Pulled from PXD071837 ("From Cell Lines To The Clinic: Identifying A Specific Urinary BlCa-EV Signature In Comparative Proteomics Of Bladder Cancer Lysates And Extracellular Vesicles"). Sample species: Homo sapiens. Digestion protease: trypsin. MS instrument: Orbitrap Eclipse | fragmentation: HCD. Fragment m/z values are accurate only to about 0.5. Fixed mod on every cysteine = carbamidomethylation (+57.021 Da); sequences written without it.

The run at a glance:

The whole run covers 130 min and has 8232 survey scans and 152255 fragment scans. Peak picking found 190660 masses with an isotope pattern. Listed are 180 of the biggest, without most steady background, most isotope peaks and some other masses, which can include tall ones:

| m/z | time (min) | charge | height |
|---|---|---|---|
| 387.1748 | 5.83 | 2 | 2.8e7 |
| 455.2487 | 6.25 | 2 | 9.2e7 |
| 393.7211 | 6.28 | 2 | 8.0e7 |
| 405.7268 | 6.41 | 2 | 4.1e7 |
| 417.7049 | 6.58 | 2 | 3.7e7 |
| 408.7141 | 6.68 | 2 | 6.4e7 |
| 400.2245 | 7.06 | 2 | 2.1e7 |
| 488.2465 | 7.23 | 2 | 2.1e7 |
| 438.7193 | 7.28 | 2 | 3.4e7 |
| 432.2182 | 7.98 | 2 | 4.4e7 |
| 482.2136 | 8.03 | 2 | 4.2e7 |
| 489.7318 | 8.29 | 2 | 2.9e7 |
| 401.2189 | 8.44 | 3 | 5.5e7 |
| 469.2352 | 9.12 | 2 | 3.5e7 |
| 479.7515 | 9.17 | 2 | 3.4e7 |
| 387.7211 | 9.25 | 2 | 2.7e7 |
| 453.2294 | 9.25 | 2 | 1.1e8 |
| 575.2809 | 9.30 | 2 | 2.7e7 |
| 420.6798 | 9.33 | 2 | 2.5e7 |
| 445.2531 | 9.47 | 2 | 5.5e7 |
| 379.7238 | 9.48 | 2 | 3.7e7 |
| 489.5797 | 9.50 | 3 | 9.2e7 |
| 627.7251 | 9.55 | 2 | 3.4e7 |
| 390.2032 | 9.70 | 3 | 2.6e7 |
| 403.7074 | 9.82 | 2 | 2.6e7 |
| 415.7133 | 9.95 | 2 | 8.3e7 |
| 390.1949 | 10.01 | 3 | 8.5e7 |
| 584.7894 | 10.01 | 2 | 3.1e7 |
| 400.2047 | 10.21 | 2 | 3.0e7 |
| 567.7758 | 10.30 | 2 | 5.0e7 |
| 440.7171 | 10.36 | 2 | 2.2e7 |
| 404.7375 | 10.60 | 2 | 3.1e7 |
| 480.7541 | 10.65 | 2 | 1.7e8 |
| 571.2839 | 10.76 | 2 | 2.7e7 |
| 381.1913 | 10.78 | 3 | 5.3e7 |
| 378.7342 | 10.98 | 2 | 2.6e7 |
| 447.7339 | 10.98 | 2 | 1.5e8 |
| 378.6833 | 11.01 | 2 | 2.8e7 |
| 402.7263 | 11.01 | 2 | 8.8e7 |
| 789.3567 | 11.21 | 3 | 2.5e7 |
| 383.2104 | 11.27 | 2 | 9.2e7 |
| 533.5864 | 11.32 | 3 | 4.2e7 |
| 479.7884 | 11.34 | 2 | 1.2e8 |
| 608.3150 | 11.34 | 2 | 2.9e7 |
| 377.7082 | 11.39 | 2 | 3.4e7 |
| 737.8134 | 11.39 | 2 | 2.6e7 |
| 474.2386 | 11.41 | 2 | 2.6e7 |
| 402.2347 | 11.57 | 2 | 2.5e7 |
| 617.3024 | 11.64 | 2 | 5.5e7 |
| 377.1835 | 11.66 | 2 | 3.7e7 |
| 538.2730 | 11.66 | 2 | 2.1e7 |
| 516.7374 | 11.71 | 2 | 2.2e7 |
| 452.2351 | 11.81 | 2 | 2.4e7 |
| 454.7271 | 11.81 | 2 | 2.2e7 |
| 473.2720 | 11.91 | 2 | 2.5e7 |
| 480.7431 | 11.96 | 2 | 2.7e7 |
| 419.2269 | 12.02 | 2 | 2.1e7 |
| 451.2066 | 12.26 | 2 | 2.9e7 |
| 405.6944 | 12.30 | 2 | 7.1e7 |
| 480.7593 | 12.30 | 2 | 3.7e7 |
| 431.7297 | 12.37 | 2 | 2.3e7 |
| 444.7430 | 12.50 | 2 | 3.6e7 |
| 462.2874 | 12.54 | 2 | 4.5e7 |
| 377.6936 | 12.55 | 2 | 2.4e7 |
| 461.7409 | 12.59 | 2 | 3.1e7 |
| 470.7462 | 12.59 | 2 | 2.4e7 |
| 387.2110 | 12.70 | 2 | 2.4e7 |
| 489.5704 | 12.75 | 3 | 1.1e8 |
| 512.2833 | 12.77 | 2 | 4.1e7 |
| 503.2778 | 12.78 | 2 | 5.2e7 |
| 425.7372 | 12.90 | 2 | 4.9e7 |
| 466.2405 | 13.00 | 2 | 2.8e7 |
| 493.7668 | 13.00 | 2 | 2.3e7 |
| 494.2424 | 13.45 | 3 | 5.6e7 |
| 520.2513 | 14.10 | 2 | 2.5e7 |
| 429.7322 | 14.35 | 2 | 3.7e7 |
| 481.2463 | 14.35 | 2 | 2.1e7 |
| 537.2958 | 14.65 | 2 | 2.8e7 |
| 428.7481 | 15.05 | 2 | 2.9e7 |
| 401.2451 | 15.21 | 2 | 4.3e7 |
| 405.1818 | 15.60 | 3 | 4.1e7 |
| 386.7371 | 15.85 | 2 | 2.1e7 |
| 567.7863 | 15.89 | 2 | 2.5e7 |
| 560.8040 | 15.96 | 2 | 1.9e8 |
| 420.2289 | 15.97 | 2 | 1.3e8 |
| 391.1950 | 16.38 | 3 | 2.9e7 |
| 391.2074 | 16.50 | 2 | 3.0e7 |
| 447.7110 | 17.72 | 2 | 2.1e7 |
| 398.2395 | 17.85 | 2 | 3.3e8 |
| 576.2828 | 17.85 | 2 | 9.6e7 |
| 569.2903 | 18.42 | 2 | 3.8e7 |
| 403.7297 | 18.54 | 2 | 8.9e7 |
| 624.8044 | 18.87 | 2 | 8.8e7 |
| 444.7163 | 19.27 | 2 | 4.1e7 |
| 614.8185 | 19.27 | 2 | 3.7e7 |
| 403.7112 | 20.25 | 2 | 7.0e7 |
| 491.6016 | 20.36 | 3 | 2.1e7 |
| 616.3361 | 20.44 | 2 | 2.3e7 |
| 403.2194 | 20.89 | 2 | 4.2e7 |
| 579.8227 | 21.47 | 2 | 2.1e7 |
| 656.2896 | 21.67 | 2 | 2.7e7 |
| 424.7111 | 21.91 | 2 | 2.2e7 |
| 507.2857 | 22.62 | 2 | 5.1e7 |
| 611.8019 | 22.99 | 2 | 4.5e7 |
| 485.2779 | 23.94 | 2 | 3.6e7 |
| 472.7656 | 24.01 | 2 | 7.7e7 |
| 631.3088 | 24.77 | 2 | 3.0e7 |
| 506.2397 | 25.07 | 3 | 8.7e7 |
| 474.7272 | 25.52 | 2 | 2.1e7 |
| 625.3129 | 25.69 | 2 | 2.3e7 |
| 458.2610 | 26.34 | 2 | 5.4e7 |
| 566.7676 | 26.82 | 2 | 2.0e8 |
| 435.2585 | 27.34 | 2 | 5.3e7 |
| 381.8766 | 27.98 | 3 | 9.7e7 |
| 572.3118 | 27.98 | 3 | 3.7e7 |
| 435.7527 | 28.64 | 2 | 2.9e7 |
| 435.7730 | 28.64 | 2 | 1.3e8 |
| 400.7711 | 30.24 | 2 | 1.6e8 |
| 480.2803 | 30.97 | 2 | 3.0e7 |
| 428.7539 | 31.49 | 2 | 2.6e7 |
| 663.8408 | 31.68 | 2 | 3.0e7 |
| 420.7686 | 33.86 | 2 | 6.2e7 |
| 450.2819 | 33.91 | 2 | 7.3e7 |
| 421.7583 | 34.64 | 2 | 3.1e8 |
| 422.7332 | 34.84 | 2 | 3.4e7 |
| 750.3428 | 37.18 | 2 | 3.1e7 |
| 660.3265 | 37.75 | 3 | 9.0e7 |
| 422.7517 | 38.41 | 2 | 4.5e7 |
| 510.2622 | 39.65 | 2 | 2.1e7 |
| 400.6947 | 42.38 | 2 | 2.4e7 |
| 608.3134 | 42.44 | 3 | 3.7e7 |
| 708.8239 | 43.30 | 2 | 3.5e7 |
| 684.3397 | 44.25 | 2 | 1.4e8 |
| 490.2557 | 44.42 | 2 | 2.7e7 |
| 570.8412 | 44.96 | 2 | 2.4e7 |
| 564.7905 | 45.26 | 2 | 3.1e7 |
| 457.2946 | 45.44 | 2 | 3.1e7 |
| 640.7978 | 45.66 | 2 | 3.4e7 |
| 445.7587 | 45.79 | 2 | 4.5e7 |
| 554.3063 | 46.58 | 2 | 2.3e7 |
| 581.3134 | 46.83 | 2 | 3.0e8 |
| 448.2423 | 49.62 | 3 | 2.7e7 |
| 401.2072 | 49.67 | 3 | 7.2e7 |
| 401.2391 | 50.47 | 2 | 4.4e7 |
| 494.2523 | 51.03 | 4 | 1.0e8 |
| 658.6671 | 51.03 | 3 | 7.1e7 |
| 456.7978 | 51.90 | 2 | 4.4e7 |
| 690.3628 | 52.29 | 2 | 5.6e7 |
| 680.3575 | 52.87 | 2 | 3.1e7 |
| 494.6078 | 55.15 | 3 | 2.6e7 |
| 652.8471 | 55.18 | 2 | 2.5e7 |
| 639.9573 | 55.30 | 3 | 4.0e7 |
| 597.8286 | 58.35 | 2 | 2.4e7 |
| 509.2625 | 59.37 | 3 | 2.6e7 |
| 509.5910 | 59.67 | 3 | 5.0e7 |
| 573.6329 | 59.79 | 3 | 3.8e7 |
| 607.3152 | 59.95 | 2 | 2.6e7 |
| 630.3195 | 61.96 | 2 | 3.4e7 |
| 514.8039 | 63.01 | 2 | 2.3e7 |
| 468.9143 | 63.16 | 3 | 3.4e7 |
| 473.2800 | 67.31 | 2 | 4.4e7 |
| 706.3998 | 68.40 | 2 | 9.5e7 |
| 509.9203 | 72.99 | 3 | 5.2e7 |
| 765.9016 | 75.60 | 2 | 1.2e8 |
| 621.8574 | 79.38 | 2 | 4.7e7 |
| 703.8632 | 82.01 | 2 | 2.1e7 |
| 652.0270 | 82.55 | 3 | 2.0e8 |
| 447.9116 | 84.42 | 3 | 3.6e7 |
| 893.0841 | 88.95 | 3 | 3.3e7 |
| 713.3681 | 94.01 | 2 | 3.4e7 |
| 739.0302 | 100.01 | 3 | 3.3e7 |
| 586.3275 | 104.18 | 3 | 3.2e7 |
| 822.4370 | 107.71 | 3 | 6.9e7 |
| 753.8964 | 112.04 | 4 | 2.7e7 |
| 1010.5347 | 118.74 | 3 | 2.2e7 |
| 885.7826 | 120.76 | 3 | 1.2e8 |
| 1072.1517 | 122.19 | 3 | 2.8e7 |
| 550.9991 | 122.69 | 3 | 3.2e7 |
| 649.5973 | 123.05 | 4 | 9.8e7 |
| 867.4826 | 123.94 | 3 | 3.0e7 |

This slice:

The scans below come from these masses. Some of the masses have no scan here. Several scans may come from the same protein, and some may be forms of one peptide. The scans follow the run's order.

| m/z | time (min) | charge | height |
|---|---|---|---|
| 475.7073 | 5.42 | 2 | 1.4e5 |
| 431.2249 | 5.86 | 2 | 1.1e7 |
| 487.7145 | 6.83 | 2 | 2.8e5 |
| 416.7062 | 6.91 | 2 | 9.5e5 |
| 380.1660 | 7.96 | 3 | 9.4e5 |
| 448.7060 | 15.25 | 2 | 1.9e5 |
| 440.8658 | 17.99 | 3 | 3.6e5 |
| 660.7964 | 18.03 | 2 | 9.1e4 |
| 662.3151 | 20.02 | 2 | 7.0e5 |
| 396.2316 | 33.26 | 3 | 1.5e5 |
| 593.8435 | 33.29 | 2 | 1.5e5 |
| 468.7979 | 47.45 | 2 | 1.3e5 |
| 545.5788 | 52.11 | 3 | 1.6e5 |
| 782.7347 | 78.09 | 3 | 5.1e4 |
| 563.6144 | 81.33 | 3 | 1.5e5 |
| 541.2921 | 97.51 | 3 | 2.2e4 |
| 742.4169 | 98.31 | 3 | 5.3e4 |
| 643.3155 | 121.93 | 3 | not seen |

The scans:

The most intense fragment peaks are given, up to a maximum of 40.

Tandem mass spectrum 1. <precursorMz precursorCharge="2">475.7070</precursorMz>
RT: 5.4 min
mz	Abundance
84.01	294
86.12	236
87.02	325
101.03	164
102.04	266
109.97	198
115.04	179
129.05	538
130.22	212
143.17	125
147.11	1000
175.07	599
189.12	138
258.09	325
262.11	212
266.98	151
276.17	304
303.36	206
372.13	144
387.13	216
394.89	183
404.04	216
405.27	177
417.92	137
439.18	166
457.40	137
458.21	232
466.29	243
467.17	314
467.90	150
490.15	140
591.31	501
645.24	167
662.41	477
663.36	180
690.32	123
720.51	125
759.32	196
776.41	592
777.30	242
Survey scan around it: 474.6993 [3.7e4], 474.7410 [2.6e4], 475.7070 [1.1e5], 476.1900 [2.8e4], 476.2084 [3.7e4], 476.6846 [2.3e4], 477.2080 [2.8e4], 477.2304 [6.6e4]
Potential peptides:
1. SSNADAEEK	confident
From: Polyglutamine-binding protein 1 (PQBP1, O60828)
Fragment annotation:
- 129.05: y1-H2O+
- 147.11: y1+ or a2+
- 175.07: b2+
- 276.17: y2+
- 405.27: y3+
- 458.21: b5-NH3+ or y4-H2O+
- 467.17: precursor-H2O++
- 591.31: y5+
- 662.41: y6+
- 663.36: y6+ M+1
- 759.32: y7-NH3+
- 776.41: y7+
- 777.30: y7+ M+1

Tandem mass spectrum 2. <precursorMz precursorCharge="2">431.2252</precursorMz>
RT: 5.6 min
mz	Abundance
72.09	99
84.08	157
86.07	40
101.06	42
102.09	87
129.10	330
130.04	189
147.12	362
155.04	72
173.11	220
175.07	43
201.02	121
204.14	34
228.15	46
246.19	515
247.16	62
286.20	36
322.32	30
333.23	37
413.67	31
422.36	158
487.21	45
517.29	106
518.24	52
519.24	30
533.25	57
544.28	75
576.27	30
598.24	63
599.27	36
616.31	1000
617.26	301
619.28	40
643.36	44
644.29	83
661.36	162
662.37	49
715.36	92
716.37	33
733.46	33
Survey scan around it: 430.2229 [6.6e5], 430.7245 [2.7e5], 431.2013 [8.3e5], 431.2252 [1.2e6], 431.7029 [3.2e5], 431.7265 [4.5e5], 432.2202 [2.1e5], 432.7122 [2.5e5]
Potential peptides:
1. ERGTGDVK	likely
2. REQSDVK	unlikely
The fragments do not clearly separate these candidates.
From: Ran-specific GTPase-activating protein (RANBP1, P43487), if the peptide is right
Fragment annotation, taking the likeliest candidate:
- 72.09: imm V
- 102.09: a1+
- 129.10: y1-H2O+
- 147.12: y1+
- 228.15: y2-H2O+
- 246.19: y2+
- 286.20: b2+
- 422.36: precursor-H2O++
- 576.27: y6+
- 598.24: b6-H2O+
- 616.31: b6+
- 617.26: b6+ M+1
- 715.36: b7+
- 716.37: b7+ M+1

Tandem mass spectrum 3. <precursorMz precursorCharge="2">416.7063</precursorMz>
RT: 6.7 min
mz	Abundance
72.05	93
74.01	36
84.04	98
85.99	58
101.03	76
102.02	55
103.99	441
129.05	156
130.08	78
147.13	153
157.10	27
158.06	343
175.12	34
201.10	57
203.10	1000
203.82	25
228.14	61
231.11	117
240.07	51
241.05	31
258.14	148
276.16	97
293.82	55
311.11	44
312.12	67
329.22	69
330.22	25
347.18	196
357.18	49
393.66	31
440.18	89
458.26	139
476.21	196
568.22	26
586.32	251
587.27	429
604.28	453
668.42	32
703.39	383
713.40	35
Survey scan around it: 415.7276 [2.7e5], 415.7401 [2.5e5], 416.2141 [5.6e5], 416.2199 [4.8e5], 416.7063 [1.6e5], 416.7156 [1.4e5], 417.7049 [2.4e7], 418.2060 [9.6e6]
Potential peptides:
1. QEVEAEK	confident
From: Pleckstrin homology domain-containing family A member 6 (PLEKHA6, Q9Y2H5)
Fragment annotation:
- 72.05: imm V
- 101.03: a1+
- 129.05: y1-H2O+
- 147.13: y1+
- 240.07: b2-H2O+
- 258.14: b2+
- 276.16: y2+
- 347.18: y3+
- 357.18: b3+
- 458.26: y4-H2O+ or a4+
- 476.21: y4+
- 668.42: b6-H2O+

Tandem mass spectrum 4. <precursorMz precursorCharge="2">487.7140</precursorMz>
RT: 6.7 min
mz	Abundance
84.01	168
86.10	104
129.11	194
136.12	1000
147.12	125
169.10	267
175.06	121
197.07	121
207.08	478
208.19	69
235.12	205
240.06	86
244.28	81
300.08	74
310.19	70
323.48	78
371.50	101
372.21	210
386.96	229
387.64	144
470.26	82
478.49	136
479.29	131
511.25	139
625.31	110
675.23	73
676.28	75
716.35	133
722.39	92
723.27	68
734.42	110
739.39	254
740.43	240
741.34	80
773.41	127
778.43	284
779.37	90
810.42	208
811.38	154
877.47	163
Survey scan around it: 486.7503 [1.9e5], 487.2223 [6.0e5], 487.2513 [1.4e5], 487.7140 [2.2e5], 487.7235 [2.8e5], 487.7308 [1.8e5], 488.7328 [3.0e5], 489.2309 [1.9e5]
Potential peptides:
1. M(ox)SHCAQPK	possible
From: Isoform 2 of piRNA biogenesis protein EXD1 (EXD1, Q8NHP7-2), if the peptide is right
Fragment annotation:
- 129.11: y1-H2O+
- 147.12: y1+
- 207.08: a2+
- 235.12: b2+
- 244.28: y2+
- 372.21: b3+ or y3+
- 722.39: y6-H2O+
- 740.43: y6+
- 741.34: y6+ M+1
- 810.42: y7-NH3+ or b7-H2O+

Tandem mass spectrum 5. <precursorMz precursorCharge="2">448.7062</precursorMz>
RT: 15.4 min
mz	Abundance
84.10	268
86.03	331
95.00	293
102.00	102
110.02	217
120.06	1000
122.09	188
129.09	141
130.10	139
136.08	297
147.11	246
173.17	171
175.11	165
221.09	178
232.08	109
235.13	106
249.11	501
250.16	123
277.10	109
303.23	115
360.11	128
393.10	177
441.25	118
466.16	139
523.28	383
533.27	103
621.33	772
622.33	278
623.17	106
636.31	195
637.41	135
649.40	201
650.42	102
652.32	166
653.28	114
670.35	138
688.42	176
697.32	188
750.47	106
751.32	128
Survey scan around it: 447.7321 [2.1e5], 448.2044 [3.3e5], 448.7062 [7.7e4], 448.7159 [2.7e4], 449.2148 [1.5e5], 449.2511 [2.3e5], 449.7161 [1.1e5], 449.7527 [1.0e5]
Potential peptides: no peptide assigned

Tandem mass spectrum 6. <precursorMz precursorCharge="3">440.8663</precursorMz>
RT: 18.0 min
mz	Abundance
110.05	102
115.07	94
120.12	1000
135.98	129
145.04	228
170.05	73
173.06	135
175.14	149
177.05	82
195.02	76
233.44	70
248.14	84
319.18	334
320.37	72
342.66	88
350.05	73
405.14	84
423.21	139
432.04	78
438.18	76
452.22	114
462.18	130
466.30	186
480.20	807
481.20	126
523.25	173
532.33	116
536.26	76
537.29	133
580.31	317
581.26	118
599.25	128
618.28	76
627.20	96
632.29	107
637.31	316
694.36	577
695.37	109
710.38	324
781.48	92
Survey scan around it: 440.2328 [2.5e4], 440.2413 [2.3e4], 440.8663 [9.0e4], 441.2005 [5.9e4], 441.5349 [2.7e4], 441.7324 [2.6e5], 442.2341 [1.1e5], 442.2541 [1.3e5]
Potential peptides:
1. HGGGGGGFGGGGFGSR	confident
From: Keratin, type II cytoskeletal 2 epidermal (KRT2, P35908) (or a close relative)
Fragment annotation:
- 110.05: imm H
- 120.12: imm F
- 175.14: y1+
- 177.05: b2-H2O+
- 195.02: b2+
- 319.18: y3+
- 342.66: b9++
- 405.14: b6-H2O+
- 423.21: b6+
- 452.22: a7+
- 462.18: b7-H2O+
- 466.30: y4+
- 480.20: b7+
- 481.20: b7+ M+1
- 523.25: y5+
- 580.31: y6+
- 581.26: y6+ M+1
- 627.20: b8+
- 637.31: y7+
- 694.36: y8+
- 695.37: y8+ M+1

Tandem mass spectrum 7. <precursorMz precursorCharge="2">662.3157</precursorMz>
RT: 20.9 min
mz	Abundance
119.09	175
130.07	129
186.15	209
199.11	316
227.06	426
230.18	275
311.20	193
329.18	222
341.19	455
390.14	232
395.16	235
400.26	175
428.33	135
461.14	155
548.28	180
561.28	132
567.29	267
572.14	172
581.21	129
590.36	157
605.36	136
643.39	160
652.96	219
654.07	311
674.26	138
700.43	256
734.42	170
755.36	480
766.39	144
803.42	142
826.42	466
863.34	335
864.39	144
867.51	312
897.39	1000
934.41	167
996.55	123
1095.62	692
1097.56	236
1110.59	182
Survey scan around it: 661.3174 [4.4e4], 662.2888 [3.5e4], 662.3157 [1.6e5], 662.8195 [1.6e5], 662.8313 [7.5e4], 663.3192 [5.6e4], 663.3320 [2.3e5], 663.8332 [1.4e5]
Potential peptides:
1. PEYAYGSAGSPPK	confident
From: Peptidyl-prolyl cis-trans isomerase FKBP4 (FKBP4, Q02790)
Fragment annotation:
- 130.07: y1-NH3+
- 199.11: a2+
- 227.06: b2+
- 341.19: y3+
- 390.14: b3+
- 428.33: y4+
- 461.14: b4+
- 643.39: y7+
- 700.43: y8+
- 863.34: y9+
- 864.39: y9+ M+1
- 934.41: y10+
- 1097.56: y11+

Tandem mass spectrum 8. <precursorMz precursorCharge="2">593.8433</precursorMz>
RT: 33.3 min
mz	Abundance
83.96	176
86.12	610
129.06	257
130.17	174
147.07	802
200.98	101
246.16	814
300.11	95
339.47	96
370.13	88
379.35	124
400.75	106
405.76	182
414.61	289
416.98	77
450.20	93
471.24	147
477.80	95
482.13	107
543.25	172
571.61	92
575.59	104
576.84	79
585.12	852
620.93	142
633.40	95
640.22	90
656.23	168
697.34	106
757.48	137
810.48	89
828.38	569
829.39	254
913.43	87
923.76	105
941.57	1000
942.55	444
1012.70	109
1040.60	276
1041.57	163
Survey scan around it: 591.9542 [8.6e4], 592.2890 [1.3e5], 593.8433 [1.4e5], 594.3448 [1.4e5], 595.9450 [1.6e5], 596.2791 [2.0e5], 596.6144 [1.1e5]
Potential peptides:
1. QREEITAIVK	probable
From: Arf-GAP with Rho-GAP domain, ANK repeat and PH domain-containing protein 1 (ARAP1, Q96P48)
Fragment annotation:
- 86.12: imm L/I
- 129.06: y1-H2O+
- 147.07: y1+
- 246.16: y2+
- 379.35: b6++
- 471.24: b8++
- 543.25: b4+
- 585.12: precursor-H2O++
- 656.23: b5+
- 757.48: b6+
- 810.48: b7-H2O+
- 828.38: b7+
- 829.39: b7+ M+1
- 941.57: b8+
- 942.55: b8+ M+1
- 1040.60: b9+

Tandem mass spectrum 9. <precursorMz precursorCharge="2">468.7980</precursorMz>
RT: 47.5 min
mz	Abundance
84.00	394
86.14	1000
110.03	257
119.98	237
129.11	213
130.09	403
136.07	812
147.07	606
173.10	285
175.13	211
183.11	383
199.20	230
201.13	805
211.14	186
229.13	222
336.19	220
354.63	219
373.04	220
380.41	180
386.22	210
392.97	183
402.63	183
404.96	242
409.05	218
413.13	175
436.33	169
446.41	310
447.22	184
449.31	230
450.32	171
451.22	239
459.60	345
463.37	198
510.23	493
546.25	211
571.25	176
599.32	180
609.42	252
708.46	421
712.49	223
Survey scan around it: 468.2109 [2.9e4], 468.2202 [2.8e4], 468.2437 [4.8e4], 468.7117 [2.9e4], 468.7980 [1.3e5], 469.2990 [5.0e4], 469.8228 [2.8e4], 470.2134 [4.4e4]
Potential peptides:
1. EVVVHLLK	confident
From: Probable E3 ubiquitin-protein ligase HERC4 (HERC4, Q5GLZ8)
Fragment annotation:
- 86.14: imm L/I
- 110.03: imm H
- 129.11: y1-H2O+
- 130.09: y1-NH3+
- 147.07: y1+
- 201.13: a2+
- 211.14: b2-H2O+
- 229.13: b2+
- 459.60: precursor-H2O++
- 510.23: y4+
- 546.25: b5-H2O+
- 609.42: y5+
- 708.46: y6+

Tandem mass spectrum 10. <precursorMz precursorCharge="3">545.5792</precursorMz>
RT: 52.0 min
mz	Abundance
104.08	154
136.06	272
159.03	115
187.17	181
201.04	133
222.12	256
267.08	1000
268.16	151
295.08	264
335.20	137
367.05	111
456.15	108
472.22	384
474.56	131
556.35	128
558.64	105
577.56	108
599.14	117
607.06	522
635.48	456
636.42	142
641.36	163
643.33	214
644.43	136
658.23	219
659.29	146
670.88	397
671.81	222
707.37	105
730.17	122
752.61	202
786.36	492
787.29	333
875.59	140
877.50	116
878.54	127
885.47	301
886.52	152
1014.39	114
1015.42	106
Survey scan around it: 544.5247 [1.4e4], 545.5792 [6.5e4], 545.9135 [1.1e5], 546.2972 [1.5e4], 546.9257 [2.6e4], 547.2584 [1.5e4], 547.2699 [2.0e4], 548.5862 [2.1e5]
Potential peptides:
1. SPSEAADEVCALEEK	unlikely
From: Ran-binding protein 3 (RANBP3, Q9H6Z4), if the peptide is right
Fragment annotation:
- 295.08: y5++
- 472.22: b5+
- 607.06: b12-H2O++
- 658.23: b7+

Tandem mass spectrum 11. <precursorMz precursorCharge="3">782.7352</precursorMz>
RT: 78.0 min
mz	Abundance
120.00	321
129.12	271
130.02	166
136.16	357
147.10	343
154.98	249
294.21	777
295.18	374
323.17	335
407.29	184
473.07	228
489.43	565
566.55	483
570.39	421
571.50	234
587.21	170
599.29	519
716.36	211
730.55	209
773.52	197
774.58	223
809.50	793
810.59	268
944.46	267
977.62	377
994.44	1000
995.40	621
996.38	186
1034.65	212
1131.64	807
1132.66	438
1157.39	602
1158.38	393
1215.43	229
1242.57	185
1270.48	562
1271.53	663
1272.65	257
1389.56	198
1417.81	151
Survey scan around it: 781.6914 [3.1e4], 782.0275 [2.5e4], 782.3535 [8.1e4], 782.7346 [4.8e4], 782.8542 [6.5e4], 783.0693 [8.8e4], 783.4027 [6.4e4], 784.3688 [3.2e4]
Potential peptides:
1. TCIAQQQGGAAEPGPAPIPVEVR	probable
From: Leucine-rich repeat-containing protein 14 (LRRC14, Q15048)
Fragment annotation:
- 489.43: y9++
- 566.55: y11++
- 599.29: y5+
- 730.55: y15++
- 809.50: y7+
- 810.59: y7+ M+1
- 944.46: b9+
- 977.62: y9+
- 1034.65: y10+
- 1131.64: y11+
- 1132.66: y11+ M+1
- 1215.43: b12+

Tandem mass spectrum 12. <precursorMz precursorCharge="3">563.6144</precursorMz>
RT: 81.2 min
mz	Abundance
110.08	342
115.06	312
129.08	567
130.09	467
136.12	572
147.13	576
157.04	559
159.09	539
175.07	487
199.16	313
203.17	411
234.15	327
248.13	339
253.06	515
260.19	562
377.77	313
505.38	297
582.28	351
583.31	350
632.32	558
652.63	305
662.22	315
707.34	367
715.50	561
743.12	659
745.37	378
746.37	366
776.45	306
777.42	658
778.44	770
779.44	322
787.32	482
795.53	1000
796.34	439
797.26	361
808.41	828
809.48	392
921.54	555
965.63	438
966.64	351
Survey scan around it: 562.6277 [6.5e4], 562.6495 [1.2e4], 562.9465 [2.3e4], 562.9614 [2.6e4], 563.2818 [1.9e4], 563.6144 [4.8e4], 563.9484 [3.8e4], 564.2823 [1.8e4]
Potential peptides:
1. VCANHWITTTMNLK	confident
From: E3 SUMO-protein ligase RanBP2 (RANBP2, P49792) (or a close relative)
Fragment annotation:
- 110.08: imm H
- 129.08: y1-H2O+
- 147.13: y1+
- 159.09: imm W
- 260.19: y2+
- 505.38: y4+
- 582.28: b5+
- 707.34: y6+
- 715.50: y12++ or b12++
- 795.53: y13++
- 808.41: y7+
- 809.48: y7+ M+1
- 921.54: y8+

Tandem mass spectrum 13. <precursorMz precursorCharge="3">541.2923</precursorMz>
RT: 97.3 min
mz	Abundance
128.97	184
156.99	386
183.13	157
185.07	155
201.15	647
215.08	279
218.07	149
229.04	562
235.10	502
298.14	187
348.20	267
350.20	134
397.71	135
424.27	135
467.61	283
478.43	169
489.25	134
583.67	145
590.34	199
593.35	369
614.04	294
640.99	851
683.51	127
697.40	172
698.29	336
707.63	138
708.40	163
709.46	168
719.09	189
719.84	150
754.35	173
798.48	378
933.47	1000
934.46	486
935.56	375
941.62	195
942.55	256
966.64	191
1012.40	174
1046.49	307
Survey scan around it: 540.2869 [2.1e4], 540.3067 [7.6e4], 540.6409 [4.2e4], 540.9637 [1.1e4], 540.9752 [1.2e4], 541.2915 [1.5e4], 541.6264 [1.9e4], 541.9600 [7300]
Potential peptides:
1. VEIPHLPQDFEVAK	confident
From: Protein mono-ADP-ribosyltransferase PARP4 (PARP4, Q9UKK3)
Fragment annotation:
- 201.15: a2+
- 218.07: y2+
- 229.04: b2+
- 467.61: y8++
- 593.35: y5+
- 640.99: y11++
- 697.40: y12++
- 708.40: y6+
- 933.47: y8+
- 934.46: y8+ M+1
- 1046.49: y9+

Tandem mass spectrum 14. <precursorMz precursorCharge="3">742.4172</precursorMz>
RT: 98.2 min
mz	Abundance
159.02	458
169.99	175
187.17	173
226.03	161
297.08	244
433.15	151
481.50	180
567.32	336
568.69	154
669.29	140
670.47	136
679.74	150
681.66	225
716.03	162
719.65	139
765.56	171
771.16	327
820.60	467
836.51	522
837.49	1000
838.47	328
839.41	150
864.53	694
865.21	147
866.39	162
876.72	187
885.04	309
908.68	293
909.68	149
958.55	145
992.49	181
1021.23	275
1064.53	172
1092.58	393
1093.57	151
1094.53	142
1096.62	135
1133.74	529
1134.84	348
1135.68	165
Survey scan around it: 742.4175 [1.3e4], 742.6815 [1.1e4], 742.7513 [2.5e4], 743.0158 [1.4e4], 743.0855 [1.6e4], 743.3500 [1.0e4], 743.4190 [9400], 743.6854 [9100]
Potential peptides:
1. AAGR(me)GIPAGVPMPQAPAGLAGPVR	unlikely
From: Small nuclear ribonucleoprotein-associated proteins B and B' (SNRPB, P14678), if the peptide is right
Fragment annotation:
- 433.15: b10++
- 481.50: b11++
- 567.32: y12++
- 669.29: y7+
- 681.66: y14++
- 765.56: b9+
- 837.49: y9+
- 838.47: y9+ M+1
- 864.53: b10+
- 908.68: y10+
- 909.68: y10+ M+1
- 1092.58: b12+
- 1093.57: b12+ M+1
- 1133.74: y12+
- 1134.84: y12+ M+1

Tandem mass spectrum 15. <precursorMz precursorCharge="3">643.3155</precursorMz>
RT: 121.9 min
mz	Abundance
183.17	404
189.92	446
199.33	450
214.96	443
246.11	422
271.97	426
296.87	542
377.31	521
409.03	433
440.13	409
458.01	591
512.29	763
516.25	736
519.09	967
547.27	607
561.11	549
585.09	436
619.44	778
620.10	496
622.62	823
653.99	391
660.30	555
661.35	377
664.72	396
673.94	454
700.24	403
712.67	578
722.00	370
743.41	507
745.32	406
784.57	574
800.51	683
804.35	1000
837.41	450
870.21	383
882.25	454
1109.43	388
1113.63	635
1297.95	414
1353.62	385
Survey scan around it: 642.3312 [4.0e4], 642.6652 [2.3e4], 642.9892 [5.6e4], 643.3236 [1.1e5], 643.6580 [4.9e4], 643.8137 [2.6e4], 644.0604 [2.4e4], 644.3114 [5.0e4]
Potential peptides: unassigned

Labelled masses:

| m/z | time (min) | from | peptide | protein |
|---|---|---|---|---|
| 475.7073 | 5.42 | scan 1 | SSNADAEEK | PQBP1 |
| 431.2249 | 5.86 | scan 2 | ERGTGDVK (uncertain) | RANBP1, if the peptide is right |
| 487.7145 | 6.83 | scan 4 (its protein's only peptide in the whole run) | M(ox)SHCAQPK (only a guess) | EXD1, if the peptide is right (rests on one peptide) |
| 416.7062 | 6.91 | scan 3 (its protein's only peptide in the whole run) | QEVEAEK | PLEKHA6 (rests on one peptide) |
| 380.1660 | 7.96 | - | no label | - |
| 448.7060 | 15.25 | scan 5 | no label | - |
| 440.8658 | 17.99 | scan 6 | HGGGGGGFGGGGFGSR | KRT2 (or a close relative) |
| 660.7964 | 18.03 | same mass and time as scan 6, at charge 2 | HGGGGGGFGGGGFGSR | KRT2 (or a close relative) |
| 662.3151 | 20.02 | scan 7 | PEYAYGSAGSPPK | FKBP4 |
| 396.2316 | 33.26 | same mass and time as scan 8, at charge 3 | QREEITAIVK | ARAP1 |
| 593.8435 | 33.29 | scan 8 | QREEITAIVK | ARAP1 |
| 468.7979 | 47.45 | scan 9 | EVVVHLLK | HERC4 |
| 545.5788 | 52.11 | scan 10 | SPSEAADEVCALEEK (only a guess) | RANBP3, if the peptide is right |
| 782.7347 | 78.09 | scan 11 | TCIAQQQGGAAEPGPAPIPVEVR | LRRC14 |
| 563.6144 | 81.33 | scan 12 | VCANHWITTTMNLK | RANBP2 (or a close relative) |
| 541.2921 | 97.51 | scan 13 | VEIPHLPQDFEVAK | PARP4 |
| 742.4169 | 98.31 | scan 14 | AAGR(me)GIPAGVPMPQAPAGLAGPVR (only a guess) | SNRPB, if the peptide is right |
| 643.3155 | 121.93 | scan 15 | no label | - |